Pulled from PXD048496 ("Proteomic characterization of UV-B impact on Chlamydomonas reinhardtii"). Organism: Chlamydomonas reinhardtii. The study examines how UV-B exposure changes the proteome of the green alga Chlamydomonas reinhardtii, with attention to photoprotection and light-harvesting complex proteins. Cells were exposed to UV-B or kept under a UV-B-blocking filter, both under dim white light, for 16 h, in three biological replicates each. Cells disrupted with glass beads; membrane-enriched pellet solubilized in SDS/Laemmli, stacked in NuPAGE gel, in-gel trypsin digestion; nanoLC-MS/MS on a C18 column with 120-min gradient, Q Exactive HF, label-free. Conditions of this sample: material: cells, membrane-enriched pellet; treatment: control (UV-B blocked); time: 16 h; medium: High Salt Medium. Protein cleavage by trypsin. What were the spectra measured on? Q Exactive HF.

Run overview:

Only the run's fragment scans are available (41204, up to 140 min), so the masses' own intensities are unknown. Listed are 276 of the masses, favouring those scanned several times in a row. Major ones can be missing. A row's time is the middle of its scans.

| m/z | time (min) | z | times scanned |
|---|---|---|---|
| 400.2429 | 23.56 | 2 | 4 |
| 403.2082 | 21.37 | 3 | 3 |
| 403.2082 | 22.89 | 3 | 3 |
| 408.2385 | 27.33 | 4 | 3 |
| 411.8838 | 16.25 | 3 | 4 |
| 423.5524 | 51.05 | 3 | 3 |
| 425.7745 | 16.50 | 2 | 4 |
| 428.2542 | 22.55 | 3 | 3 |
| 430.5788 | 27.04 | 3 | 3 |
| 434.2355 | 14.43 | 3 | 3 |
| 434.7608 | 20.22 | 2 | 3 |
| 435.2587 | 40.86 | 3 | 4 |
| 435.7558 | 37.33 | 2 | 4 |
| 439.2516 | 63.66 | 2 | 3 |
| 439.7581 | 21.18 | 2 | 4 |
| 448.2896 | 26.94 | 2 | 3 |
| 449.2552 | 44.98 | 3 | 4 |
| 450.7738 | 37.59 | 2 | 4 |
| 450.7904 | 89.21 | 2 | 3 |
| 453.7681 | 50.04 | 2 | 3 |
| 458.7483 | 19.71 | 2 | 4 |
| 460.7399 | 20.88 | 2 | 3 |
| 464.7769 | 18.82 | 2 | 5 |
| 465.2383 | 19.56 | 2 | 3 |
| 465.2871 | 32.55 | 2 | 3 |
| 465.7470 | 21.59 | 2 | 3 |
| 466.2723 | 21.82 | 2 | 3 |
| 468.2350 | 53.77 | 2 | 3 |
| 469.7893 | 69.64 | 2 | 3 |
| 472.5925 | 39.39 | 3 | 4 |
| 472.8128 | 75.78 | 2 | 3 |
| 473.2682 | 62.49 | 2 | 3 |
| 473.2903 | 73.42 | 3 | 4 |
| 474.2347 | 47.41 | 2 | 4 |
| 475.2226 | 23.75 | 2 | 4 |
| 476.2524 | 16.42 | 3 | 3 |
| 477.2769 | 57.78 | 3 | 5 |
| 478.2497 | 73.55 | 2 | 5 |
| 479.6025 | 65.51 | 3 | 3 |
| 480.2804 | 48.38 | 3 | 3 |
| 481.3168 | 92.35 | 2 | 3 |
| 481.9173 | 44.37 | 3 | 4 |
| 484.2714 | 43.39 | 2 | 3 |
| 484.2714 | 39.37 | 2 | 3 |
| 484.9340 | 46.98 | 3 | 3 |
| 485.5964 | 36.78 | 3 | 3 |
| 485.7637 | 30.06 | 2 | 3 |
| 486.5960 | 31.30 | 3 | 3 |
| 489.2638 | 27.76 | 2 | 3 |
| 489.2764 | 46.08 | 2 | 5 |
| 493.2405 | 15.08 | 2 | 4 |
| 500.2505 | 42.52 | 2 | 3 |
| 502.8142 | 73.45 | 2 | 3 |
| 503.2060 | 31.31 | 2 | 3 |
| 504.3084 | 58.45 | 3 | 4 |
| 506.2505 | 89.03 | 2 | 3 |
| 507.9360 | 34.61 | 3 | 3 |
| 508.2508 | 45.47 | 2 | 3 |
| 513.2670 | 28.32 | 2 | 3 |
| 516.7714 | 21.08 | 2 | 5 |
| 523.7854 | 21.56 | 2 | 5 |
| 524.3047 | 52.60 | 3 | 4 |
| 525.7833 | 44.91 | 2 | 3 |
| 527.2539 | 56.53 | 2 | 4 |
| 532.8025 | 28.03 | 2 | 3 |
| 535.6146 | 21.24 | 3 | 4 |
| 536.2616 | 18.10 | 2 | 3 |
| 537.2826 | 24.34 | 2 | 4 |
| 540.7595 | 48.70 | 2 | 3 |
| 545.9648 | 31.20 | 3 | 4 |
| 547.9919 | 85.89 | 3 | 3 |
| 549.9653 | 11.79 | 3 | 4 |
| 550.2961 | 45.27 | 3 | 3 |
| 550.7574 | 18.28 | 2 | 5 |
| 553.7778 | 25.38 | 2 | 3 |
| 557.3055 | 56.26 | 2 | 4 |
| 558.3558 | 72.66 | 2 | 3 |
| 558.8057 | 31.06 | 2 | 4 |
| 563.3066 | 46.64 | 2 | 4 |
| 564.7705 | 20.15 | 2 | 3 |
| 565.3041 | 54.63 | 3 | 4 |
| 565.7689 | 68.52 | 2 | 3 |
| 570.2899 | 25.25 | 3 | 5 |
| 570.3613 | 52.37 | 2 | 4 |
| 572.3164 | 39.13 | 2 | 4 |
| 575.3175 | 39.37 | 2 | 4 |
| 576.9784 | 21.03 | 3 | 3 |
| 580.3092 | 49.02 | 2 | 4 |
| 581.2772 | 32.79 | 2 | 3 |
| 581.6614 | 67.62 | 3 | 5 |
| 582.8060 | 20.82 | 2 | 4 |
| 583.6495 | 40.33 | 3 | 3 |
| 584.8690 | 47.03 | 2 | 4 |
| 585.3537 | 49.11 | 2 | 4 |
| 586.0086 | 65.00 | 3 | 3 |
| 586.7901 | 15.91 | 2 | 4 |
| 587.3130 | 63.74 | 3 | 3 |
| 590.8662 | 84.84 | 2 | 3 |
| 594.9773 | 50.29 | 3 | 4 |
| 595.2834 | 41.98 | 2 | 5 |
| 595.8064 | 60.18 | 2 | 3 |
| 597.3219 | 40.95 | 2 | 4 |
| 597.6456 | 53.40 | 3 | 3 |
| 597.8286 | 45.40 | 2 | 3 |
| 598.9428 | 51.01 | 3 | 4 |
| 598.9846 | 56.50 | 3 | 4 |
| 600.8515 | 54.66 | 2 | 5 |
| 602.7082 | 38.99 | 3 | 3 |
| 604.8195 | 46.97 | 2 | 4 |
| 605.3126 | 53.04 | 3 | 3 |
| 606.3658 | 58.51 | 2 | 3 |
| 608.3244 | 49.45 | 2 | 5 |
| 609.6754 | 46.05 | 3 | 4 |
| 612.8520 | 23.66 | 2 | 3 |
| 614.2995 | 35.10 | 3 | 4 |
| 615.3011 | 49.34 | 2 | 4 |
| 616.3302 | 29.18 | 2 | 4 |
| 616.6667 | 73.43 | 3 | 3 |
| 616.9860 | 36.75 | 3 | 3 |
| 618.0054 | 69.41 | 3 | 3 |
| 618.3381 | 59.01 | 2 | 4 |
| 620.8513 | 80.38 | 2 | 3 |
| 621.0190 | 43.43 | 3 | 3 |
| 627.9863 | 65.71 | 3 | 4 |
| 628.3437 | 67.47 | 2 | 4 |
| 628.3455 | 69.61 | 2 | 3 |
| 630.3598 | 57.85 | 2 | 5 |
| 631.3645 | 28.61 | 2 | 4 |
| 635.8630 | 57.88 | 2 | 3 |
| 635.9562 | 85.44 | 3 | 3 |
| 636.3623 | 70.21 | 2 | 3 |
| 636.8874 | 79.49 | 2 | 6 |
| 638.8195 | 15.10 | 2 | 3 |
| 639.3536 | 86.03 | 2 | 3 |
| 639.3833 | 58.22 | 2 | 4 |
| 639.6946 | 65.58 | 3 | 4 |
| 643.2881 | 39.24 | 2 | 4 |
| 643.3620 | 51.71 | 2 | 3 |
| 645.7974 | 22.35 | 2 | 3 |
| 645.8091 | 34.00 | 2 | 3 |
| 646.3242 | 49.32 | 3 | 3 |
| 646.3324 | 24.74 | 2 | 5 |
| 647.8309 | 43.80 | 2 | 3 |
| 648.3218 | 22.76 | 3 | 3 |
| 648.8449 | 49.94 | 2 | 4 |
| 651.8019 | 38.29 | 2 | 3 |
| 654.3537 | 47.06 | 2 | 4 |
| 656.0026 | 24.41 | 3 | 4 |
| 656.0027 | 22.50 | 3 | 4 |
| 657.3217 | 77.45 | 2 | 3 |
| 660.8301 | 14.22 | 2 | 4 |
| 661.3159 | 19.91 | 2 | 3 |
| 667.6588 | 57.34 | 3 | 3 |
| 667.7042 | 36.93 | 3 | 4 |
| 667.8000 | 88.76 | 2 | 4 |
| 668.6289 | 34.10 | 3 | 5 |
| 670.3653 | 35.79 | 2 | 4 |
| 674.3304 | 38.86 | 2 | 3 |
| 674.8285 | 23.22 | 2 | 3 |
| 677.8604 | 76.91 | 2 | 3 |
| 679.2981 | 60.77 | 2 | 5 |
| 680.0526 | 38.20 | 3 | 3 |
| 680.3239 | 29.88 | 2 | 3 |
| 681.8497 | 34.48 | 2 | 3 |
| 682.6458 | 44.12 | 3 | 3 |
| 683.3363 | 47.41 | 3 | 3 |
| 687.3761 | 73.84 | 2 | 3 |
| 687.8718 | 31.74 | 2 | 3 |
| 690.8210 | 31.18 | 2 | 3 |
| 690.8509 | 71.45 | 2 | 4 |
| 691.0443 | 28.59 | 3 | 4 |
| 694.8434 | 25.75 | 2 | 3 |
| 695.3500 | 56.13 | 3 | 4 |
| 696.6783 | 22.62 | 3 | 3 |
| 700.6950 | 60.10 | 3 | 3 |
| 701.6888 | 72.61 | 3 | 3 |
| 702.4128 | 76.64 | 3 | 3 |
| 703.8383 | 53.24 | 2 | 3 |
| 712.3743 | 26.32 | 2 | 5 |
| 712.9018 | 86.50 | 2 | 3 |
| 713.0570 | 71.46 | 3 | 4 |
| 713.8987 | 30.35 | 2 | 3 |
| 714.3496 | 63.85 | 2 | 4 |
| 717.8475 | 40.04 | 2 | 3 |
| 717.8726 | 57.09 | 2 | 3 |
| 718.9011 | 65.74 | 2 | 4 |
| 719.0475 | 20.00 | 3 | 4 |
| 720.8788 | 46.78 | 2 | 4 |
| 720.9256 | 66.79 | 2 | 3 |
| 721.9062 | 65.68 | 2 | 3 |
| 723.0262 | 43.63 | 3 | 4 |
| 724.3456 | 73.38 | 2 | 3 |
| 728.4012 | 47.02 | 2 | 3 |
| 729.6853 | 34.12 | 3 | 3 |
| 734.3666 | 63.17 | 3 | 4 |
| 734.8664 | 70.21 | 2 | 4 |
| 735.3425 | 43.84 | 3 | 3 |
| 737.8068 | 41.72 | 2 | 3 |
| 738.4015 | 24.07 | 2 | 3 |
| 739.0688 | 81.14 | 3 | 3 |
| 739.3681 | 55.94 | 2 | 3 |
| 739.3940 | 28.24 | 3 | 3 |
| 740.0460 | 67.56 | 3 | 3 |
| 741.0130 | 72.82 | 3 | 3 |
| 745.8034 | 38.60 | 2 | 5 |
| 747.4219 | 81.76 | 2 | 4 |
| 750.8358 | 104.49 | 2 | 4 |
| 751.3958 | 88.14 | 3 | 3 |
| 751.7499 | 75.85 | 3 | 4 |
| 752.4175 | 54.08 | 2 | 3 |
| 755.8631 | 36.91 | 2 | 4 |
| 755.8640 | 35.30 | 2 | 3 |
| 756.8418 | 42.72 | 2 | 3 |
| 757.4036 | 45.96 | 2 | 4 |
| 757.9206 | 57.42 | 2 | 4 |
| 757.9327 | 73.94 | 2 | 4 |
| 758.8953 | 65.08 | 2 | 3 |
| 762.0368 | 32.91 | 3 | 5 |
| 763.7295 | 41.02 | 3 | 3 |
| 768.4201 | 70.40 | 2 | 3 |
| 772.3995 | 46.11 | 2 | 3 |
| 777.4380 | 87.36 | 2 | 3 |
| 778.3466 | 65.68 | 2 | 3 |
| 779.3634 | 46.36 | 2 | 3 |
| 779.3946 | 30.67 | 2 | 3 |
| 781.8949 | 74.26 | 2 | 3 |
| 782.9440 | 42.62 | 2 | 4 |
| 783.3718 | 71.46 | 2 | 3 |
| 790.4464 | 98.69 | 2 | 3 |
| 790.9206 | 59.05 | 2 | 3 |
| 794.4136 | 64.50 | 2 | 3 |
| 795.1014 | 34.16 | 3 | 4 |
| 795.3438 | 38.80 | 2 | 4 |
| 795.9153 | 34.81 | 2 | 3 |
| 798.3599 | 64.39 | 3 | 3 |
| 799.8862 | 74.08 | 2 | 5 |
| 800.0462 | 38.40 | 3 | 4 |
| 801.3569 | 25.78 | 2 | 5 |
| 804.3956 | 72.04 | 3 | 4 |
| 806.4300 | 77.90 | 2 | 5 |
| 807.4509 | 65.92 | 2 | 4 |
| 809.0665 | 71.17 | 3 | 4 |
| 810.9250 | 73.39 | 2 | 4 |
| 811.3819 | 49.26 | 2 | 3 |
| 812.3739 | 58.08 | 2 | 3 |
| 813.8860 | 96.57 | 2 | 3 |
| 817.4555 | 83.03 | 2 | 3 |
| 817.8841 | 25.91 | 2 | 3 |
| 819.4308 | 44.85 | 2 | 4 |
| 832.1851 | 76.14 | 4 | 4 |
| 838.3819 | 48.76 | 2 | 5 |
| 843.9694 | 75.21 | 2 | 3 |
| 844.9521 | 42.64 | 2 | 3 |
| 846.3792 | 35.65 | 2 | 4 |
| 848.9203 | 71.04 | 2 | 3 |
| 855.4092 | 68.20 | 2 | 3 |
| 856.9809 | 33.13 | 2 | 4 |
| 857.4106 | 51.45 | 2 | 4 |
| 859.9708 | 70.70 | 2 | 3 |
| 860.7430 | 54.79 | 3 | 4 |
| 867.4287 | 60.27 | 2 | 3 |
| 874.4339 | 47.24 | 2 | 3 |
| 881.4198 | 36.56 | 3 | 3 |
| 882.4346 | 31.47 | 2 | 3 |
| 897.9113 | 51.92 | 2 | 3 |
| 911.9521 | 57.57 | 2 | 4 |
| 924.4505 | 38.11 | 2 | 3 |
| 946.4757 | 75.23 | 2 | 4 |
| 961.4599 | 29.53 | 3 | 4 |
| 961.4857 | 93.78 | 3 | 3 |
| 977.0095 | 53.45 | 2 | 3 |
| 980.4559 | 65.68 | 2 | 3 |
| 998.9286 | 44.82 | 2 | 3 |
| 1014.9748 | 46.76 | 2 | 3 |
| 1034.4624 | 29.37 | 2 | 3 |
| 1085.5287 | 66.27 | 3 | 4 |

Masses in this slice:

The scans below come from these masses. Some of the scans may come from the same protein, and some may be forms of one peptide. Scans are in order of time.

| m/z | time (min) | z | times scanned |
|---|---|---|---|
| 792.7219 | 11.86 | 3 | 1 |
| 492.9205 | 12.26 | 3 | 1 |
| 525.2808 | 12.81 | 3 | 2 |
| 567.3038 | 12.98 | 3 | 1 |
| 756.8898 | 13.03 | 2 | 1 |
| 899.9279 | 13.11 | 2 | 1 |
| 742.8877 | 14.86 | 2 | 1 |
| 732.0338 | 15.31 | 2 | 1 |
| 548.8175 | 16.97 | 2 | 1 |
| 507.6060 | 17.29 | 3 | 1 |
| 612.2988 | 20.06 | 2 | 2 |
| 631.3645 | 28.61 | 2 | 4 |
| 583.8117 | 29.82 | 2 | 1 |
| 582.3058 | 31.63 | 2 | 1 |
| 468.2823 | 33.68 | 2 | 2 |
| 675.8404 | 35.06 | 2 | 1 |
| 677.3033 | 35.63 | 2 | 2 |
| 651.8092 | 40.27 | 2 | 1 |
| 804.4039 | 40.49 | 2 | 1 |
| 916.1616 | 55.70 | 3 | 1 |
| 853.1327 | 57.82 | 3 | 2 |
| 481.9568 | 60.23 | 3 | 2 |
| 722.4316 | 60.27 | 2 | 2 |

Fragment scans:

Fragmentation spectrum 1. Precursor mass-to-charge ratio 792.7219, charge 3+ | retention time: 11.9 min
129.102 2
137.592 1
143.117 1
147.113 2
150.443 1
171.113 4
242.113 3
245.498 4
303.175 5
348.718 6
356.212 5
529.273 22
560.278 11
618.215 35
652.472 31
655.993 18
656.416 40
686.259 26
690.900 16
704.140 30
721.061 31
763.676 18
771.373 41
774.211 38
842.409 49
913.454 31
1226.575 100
Best match: VAGPSGPAAKDQAPTDAAGNAPEQR (high)
Ion assignments: 143.117 -> a2, 171.113 -> b2, 242.113 -> internal-GPS, 303.175 -> y2, 529.273 -> y4, 771.373 -> y7, 842.409 -> y8, 913.454 -> y9, 1226.575 -> y12

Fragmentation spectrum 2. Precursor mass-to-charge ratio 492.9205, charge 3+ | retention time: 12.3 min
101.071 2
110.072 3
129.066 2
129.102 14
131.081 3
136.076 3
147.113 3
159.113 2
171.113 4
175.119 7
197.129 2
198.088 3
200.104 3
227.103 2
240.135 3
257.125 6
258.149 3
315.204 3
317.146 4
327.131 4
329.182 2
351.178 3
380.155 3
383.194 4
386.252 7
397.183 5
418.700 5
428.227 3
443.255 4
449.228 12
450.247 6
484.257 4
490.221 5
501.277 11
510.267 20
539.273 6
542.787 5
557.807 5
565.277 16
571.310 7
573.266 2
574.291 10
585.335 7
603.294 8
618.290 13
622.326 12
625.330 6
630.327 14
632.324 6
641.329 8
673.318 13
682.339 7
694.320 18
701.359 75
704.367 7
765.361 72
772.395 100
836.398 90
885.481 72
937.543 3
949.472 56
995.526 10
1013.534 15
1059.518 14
Best match: LGTGAQLAAEDKM[+15.9949]R (very high)
Ion assignments: 101.071 -> imm Q, 129.066 -> internal-GA, 171.113 -> b2, 175.119 -> y1, 200.104 -> internal-AQ, 257.125 -> internal-GAQ, 329.182 -> b4, 386.252 -> y3-CH4SO, 418.700 -> y7^2+, 450.247 -> y3, 501.277 -> y4-CH4SO, 510.267 -> b6-H2O, 539.273 -> y9^2+, 565.277 -> y4, 682.339 -> y13^2+, 694.320 -> y5, 701.359 -> y6-CH4SO, 765.361 -> y6, 772.395 -> y7-CH4SO, 836.398 -> y7, 885.481 -> y8-CH4SO, 949.472 -> y8, 1013.534 -> y9-CH4SO, 1059.518 -> y9-H2O

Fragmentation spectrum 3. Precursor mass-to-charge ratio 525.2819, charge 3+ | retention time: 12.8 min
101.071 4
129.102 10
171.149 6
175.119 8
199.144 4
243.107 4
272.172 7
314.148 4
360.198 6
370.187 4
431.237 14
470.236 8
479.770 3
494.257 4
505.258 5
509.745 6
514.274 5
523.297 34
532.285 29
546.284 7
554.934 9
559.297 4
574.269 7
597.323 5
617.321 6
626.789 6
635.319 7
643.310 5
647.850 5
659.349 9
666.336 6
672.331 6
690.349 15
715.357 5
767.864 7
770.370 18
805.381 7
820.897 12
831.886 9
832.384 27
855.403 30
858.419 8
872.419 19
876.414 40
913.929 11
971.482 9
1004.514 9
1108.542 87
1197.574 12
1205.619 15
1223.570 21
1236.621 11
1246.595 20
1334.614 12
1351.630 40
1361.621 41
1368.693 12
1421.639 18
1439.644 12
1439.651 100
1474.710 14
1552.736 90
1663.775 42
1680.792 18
Best match: AGQSLLKADSATAANR (very high)
Ion assignments: 101.071 -> a2, 175.119 -> y1, 360.198 -> y3, 431.237 -> y4, 514.274 -> y5-H2O, 532.285 -> y5, 559.297 -> y11^2+, 659.349 -> y13^2+, 672.331 -> y7-H2O, 690.349 -> y7, 805.381 -> y8, 858.419 -> y9-H2O, 876.414 -> y9, 1004.514 -> y10

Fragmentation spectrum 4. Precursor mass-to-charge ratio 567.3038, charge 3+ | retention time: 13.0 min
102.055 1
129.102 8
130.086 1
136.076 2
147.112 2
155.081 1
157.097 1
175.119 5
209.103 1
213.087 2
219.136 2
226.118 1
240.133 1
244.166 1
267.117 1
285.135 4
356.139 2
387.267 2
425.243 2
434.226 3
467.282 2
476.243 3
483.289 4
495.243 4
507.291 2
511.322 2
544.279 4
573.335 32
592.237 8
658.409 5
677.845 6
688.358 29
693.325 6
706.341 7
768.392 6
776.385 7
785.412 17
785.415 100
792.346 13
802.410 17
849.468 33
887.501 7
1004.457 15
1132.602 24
Best match: SKKQESNLPDGEVLR (high)
Ion assignments: 102.055 -> imm E, 175.119 -> y1, 213.087 -> internal-PD, 387.267 -> y3, 573.335 -> y5, 688.358 -> b6, 768.392 -> y7-NH3, 785.415 -> y7, 802.410 -> b7

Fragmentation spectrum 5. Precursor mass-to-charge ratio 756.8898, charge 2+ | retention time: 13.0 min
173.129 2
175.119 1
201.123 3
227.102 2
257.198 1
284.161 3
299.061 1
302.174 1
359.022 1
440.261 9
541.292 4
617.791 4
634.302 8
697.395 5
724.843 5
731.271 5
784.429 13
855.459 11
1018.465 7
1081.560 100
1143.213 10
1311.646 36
Best match: TVTEPEASGTVPPAR with an M+1 precursor (very high)
Ion assignments: 173.129 -> a2, 175.119 -> y1, 201.123 -> b2, 227.102 -> internal-EP, 284.161 -> b3-H2O, 302.174 -> b3, 440.261 -> y4, 541.292 -> y11^2+, 697.395 -> y7, 784.429 -> y8, 855.459 -> y9, 1081.560 -> y11, 1311.646 -> y13

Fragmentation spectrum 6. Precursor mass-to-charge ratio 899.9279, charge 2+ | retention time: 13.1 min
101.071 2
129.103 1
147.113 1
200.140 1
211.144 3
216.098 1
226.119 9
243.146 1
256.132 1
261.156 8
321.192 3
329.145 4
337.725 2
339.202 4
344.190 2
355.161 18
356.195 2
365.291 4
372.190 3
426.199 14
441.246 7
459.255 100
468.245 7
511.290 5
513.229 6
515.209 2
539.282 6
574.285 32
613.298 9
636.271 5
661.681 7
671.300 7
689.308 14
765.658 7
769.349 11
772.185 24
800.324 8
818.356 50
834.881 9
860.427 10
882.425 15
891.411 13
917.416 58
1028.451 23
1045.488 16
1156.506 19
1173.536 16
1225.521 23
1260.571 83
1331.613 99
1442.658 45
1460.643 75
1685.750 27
Best match: LPQEASQQVEDDPTGGK (very high)
Ion assignments: 101.071 -> imm Q, 129.103 -> y1-H2O, 147.113 -> y1, 211.144 -> b2, 216.098 -> internal-SQ, 226.119 -> internal-PQ, 243.146 -> y3-H2O, 261.156 -> y3, 321.192 -> b3-H2O, 329.145 -> internal-QEA, 339.202 -> b3, 344.190 -> y4-H2O, 355.161 -> internal-PQE, 356.195 -> internal-QQV, 426.199 -> internal-PQEA, 441.246 -> y5-H2O, 459.255 -> y5, 468.245 -> b4, 511.290 -> a5, 513.229 -> internal-PQEAS, 539.282 -> b5, 574.285 -> y6, 671.300 -> y7-H2O, 689.308 -> y7, 818.356 -> y8, 834.881 -> y16-NH3^2+, 882.425 -> b8, 891.411 -> parent-NH3^2+, 917.416 -> y9, 1028.451 -> y10-NH3, 1045.488 -> y10, 1156.506 -> y11-NH3, 1173.536 -> y11, 1260.571 -> y12, 1331.613 -> y13, 1460.643 -> y14, 1685.750 -> y16

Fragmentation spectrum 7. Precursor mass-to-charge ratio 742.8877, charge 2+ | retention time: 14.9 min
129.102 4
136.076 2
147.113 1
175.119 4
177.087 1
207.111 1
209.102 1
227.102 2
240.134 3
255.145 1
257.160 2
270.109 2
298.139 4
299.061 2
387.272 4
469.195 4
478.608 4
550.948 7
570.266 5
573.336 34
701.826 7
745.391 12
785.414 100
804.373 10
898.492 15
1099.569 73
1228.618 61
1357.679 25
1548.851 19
Compared with scan 4, the neutral mass is about 215.13 Da lighter. The peaks in common include scan 4's y1, y3, y5 and y7.
Best match: KQESNLPDGEVLR (very high)
Ion assignments: 175.119 -> y1, 240.134 -> b2-NH3, 257.160 -> b2, 270.109 -> internal-PDG, 387.272 -> y3, 573.336 -> y5, 785.414 -> y7, 898.492 -> y8, 1099.569 -> y10, 1228.618 -> y11

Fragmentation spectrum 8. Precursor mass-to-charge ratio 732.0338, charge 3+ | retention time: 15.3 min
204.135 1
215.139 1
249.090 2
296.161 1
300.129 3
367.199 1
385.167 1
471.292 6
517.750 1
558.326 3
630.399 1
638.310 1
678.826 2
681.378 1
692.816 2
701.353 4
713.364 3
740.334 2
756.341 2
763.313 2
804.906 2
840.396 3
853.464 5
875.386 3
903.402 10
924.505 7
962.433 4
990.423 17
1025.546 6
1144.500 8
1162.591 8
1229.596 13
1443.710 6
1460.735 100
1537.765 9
Best match: ELAAAEAPSAEQTAATQHQLR with an M+1 precursor (high)
Ion assignments: 215.139 -> a2, 296.161 -> b3-H2O, 367.199 -> b4-H2O, 638.310 -> b7-H2O, 681.378 -> y5, 804.906 -> y15^2+, 853.464 -> y7, 924.505 -> y8, 1025.546 -> y9, 1537.765 -> y14

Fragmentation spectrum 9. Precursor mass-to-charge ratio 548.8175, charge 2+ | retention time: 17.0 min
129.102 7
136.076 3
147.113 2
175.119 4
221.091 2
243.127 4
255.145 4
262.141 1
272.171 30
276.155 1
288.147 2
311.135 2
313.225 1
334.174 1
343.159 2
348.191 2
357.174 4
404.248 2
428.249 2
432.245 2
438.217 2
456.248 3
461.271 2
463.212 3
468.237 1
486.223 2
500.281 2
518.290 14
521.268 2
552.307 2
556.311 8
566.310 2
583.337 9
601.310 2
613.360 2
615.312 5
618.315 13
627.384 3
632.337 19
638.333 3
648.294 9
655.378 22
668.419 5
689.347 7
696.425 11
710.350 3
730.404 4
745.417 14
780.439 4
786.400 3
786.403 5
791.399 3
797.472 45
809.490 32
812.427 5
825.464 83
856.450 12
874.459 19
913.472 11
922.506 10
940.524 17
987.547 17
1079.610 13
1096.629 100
Best match: RMPVVIEPR (very high)
Ion assignments: 175.119 -> y1, 255.145 -> y2-NH3, 272.171 -> y2, 288.147 -> b2, 566.310 -> b5-NH3, 583.337 -> b5, 613.360 -> y5, 696.425 -> b6, 797.472 -> a7, 809.490 -> y7, 825.464 -> b7, 922.506 -> b8, 940.524 -> y8, 1096.629 -> parent

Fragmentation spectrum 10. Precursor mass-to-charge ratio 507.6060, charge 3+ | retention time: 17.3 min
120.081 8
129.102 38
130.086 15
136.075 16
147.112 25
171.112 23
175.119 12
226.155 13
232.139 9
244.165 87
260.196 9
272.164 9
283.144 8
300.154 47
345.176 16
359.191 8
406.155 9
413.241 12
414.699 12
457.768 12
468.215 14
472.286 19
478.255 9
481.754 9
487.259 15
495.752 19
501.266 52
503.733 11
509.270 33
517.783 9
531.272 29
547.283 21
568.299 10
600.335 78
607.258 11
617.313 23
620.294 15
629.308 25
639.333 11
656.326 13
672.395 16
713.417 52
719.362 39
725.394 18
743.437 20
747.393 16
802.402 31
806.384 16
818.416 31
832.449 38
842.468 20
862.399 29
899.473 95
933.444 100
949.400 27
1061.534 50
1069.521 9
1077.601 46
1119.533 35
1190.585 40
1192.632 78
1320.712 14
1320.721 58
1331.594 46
Best match: AEKDYGRDIAAAIK (very high)
Ion assignments: 129.102 -> y1-H2O, 130.086 -> y1-NH3, 136.075 -> imm Y, 147.112 -> y1, 260.196 -> y2, 300.154 -> internal-DIA, 457.768 -> y9^2+, 468.215 -> b8^2+, 725.394 -> y13^2+, 1077.601 -> y10, 1119.533 -> b10, 1190.585 -> b11, 1192.632 -> y11, 1320.721 -> y12

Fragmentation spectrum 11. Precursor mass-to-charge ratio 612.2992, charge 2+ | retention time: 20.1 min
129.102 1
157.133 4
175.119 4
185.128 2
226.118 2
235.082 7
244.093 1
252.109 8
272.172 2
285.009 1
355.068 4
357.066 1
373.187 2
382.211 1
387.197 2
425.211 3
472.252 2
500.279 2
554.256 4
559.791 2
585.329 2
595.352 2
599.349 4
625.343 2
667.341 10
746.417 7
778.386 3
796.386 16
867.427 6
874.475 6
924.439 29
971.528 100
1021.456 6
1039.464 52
Best match: ALDGAELEYSR (very high)
Ion assignments: 157.133 -> a2, 175.119 -> y1, 185.128 -> b2, 244.093 -> internal-DGA, 425.211 -> y3, 554.256 -> y4, 667.341 -> y5, 796.386 -> y6, 867.427 -> y7, 924.439 -> y8, 1021.456 -> y9-H2O, 1039.464 -> y9

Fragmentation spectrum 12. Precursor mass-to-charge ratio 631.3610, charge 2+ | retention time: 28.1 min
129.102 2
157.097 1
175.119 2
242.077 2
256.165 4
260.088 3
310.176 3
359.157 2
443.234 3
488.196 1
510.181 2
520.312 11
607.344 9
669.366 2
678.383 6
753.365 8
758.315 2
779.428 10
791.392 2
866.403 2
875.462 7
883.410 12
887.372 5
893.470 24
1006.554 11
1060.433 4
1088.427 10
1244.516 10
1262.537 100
Best match: GVVLNTASPIYK (very high)
Ion assignments: 129.102 -> a2, 157.097 -> b2, 256.165 -> b3, 310.176 -> y2, 520.312 -> y4, 607.344 -> y5, 678.383 -> y6, 779.428 -> y7, 875.462 -> y8-H2O, 893.470 -> y8, 1006.554 -> y9

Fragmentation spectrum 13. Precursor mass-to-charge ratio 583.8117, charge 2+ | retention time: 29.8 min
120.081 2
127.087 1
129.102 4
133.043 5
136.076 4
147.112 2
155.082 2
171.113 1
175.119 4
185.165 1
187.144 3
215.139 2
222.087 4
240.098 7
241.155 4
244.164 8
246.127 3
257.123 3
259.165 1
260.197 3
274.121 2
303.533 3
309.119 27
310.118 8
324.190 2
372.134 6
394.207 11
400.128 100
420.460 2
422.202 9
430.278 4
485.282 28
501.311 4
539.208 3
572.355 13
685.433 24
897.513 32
Best match: GPDPDLAAIAAR (very high)
Ion assignments: 127.087 -> a2, 155.082 -> b2, 175.119 -> y1, 430.278 -> y4, 501.311 -> y5, 572.355 -> y6, 685.433 -> y7, 897.513 -> y9

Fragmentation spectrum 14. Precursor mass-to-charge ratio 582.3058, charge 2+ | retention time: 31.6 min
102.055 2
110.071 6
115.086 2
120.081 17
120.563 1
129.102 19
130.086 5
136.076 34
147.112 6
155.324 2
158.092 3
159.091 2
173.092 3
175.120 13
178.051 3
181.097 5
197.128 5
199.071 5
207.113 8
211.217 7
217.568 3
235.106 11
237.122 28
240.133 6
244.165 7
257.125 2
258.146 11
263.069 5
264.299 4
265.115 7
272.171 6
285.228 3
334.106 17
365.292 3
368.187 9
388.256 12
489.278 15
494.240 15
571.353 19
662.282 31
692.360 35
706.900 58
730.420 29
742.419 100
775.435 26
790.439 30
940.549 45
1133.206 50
Best match: unknown

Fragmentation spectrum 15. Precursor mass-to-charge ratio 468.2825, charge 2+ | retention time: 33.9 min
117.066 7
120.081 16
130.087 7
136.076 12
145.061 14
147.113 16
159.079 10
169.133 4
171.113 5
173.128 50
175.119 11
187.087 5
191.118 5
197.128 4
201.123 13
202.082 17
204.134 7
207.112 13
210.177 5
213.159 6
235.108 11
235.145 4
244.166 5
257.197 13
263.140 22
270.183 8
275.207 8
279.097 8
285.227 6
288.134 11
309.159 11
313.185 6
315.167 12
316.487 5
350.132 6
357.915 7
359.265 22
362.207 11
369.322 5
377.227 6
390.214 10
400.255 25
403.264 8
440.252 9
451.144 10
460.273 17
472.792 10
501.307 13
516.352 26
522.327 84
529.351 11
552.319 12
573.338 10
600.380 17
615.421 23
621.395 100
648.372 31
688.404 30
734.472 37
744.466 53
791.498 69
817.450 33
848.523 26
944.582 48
Best match: SGGLVYVLK (very high)
Ion assignments: 117.066 -> a2, 130.087 -> y1-NH3, 136.076 -> imm Y, 145.061 -> b2, 147.113 -> y1, 202.082 -> b3, 270.183 -> internal-GLV, 315.167 -> b4, 359.265 -> y3, 362.207 -> internal-VYV, 522.327 -> y4, 621.395 -> y5, 734.472 -> y6, 791.498 -> y7, 848.523 -> y8

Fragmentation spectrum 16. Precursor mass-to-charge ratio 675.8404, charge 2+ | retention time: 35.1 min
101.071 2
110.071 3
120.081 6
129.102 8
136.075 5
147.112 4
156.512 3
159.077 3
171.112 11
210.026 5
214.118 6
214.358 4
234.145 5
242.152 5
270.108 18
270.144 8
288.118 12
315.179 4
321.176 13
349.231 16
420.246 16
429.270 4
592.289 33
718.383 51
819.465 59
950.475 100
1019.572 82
Best match: DATLSSLAGDVSSK (very high)
Ion assignments: 129.102 -> y1-H2O, 147.112 -> y1, 159.077 -> a2, 234.145 -> y2, 270.108 -> b3-H2O, 288.118 -> b3, 321.176 -> y3, 420.246 -> y4, 592.289 -> y6, 950.475 -> y10

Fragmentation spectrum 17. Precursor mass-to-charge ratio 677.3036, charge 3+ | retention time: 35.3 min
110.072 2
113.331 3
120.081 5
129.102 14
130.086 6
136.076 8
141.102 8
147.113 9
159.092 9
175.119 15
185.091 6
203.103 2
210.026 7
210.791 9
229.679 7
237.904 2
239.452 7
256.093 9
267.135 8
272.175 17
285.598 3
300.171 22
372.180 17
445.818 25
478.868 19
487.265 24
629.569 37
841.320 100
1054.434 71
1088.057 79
Best match: not identified

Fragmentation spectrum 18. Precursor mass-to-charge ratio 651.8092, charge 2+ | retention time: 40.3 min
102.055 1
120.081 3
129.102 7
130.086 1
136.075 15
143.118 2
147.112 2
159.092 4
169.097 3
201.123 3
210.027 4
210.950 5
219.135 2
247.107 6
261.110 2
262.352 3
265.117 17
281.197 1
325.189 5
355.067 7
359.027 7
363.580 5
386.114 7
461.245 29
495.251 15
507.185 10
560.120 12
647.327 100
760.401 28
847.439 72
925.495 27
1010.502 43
Best match: EYYSLWASQR (very high)
Ion assignments: 102.055 -> a1, 136.075 -> imm Y, 159.092 -> imm W, 201.123 -> internal-SL, 265.117 -> a2, 461.245 -> y4, 647.327 -> y5, 760.401 -> y6, 847.439 -> y7, 1010.502 -> y8

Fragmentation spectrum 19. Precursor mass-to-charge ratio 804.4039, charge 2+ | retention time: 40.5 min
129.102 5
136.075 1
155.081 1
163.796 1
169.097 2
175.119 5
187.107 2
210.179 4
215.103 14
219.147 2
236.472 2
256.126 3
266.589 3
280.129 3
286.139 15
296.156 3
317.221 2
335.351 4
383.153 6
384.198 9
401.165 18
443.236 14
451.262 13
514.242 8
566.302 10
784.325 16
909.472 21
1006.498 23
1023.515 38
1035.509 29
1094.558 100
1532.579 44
Best match: [+27.9949]-SVADLANTNKDYLR (moderate)
Ion assignments: 136.075 -> imm Y, 175.119 -> y1, 187.107 -> a2, 215.103 -> b2, 286.139 -> b3, 383.153 -> b4-H2O, 401.165 -> b4, 451.262 -> y3, 514.242 -> b5, 566.302 -> y4, 909.472 -> y7, 1006.498 -> y8-NH3, 1023.515 -> y8, 1094.558 -> y9

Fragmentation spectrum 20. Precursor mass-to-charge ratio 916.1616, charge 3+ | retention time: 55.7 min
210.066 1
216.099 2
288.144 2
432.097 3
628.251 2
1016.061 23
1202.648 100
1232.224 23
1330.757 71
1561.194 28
Best match: AGSASGTAIGAASTVTIKPTFVSAVATGPR (low)
Ion assignments: 216.099 -> b3, 1016.061 -> y21^2+, 1202.648 -> y12, 1330.757 -> y13

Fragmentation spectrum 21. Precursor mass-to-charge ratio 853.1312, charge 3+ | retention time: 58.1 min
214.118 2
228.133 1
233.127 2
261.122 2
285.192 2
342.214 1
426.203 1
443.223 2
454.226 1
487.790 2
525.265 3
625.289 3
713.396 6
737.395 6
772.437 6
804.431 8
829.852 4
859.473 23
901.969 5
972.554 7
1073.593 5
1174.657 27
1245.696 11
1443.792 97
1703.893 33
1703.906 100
Best match: VGGVGGTNLVPYPTATTISPRPFGAK (high)
Ion assignments: 214.118 -> b3, 228.133 -> internal-NL, 233.127 -> internal-PY-CO, 261.122 -> internal-PY, 625.289 -> b8-NH3, 713.396 -> y14-H2O^2+, 737.395 -> b9-H2O, 772.437 -> y7, 859.473 -> y8, 972.554 -> y9, 1073.593 -> y10, 1174.657 -> y11, 1245.696 -> y12, 1443.792 -> y14, 1703.906 -> y16

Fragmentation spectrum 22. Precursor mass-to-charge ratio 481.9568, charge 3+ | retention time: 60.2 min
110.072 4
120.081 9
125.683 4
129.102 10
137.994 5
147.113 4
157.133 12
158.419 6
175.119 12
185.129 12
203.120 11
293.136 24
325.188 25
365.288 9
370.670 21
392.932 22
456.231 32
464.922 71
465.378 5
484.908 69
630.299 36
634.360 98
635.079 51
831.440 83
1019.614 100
Best match: ALATAAVIVPNLYK (low)
Ion assignments: 129.102 -> y1-H2O, 147.113 -> y1, 157.133 -> a2, 185.129 -> b2, 634.360 -> y5

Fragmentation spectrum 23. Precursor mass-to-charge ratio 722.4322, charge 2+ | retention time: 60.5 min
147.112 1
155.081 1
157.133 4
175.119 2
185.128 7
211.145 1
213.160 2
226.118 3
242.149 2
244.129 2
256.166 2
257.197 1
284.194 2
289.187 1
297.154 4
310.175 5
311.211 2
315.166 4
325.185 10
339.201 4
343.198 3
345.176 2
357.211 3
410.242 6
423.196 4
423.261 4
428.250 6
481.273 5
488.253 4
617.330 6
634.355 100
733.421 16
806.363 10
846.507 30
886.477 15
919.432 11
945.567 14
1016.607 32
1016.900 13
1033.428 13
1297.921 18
Best match: ALATAAVIVPNLYK (very high)
Ion assignments: 147.112 -> y1, 157.133 -> a2, 185.128 -> b2, 213.160 -> internal-VI, 226.118 -> internal-ATA-H2O, 242.149 -> internal-AAV, 244.129 -> internal-ATA, 256.166 -> b3, 284.194 -> internal-AVI, 310.175 -> y2, 315.166 -> internal-ATAA, 325.185 -> internal-PNL, 339.201 -> b4-H2O, 343.198 -> internal-TAAV, 357.211 -> b4, 410.242 -> b5-H2O, 423.261 -> y3, 428.250 -> b5, 481.273 -> b6-H2O, 488.253 -> internal-PNLY, 617.330 -> y5-NH3, 634.355 -> y5, 733.421 -> y6, 846.507 -> y7, 945.567 -> y8, 1016.607 -> y9

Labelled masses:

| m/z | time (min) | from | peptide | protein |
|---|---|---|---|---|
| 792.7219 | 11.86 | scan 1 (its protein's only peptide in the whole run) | VAGPSGPAAKDQAPTDAAGNAPEQR | Uncharacterized protein (A0A2K3CUA8) (rests on one peptide) |
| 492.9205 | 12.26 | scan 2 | LGTGAQLAAEDKM[+15.9949]R | Uncharacterized protein (A8IP37) |
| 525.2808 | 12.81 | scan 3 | AGQSLLKADSATAANR | Uncharacterized protein (A0A2K3DCH9) |
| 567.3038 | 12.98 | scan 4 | SKKQESNLPDGEVLR | Uncharacterized protein (A8IP37) |
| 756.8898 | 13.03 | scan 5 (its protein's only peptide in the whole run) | TVTEPEASGTVPPAR with an M+1 precursor | ACB domain-containing protein (A0A2K3E021) (rests on one peptide) |
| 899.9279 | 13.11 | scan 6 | LPQEASQQVEDDPTGGK | Splicing factor 3B subunit 3 (A0A2K3DHC5) |
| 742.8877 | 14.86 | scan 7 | KQESNLPDGEVLR | Uncharacterized protein (A8IP37) |
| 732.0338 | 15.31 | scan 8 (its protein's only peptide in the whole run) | ELAAAEAPSAEQTAATQHQLR with an M+1 precursor | Ubiquitin-like domain-containing protein (A0A2K3DX87) (rests on one peptide) |
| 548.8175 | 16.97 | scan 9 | RMPVVIEPR | Uncharacterized protein (A0A2K3DCH9) |
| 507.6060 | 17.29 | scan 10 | AEKDYGRDIAAAIK | Uncharacterized protein (A0A2K3E4D4) |
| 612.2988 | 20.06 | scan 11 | ALDGAELEYSR | Uncharacterized protein (A8IP37) |
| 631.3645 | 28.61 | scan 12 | GVVLNTASPIYK | Uncharacterized protein (A0A2K3DCH9) |
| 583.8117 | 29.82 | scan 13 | GPDPDLAAIAAR | NBP35 |
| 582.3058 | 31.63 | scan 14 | no label | - |
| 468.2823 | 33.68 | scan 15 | SGGLVYVLK | Uncharacterized protein (A0A2K3E4D4) |
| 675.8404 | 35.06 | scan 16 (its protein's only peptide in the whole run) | DATLSSLAGDVSSK | Uncharacterized protein (A8J8V5) (rests on one peptide) |
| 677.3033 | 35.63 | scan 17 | no label | - |
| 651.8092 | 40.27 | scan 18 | EYYSLWASQR | Proton pump-interactor 1 (A0A2K3DYI3) |
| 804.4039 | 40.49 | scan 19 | [+27.9949]-SVADLANTNKDYLR (uncertain) | Uncharacterized protein (A0A2K3DCH9), if the peptide is right |
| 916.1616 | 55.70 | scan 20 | AGSASGTAIGAASTVTIKPTFVSAVATGPR (uncertain) | Uncharacterized protein (A0A2K3DCH9), if the peptide is right |
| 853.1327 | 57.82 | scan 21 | VGGVGGTNLVPYPTATTISPRPFGAK | Uncharacterized protein (A0A2K3DCH9) |
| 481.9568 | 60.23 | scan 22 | ALATAAVIVPNLYK (uncertain) | Uncharacterized protein (A0A2K3DCH9), if the peptide is right |
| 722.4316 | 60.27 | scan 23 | ALATAAVIVPNLYK | Uncharacterized protein (A0A2K3DCH9) |

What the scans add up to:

- Scans 2, 4, 7 and 11: 4 peptides of Uncharacterized protein (CHLRE_06g298350v5, A8IP37). These scans cover residues 61-71, 86-99 and 292-306 of its 425 residues.
- Scans 3, 9, 12, 21 and 23: 5 peptides of Uncharacterized protein (CHLRE_09g392867v5, A0A2K3DCH9). These scans cover residues 1246-1259, 2333-2348, 2723-2731, 3526-3551 and 3608-3619 of its 4389 residues. Scans 19, 20 and 22 may belong here too.
- Scans 10 and 15: 2 peptides of Uncharacterized protein (CHLRE_02g142206v5, A0A2K3E4D4). These scans cover residues 62-75 and 263-271 of its 302 residues.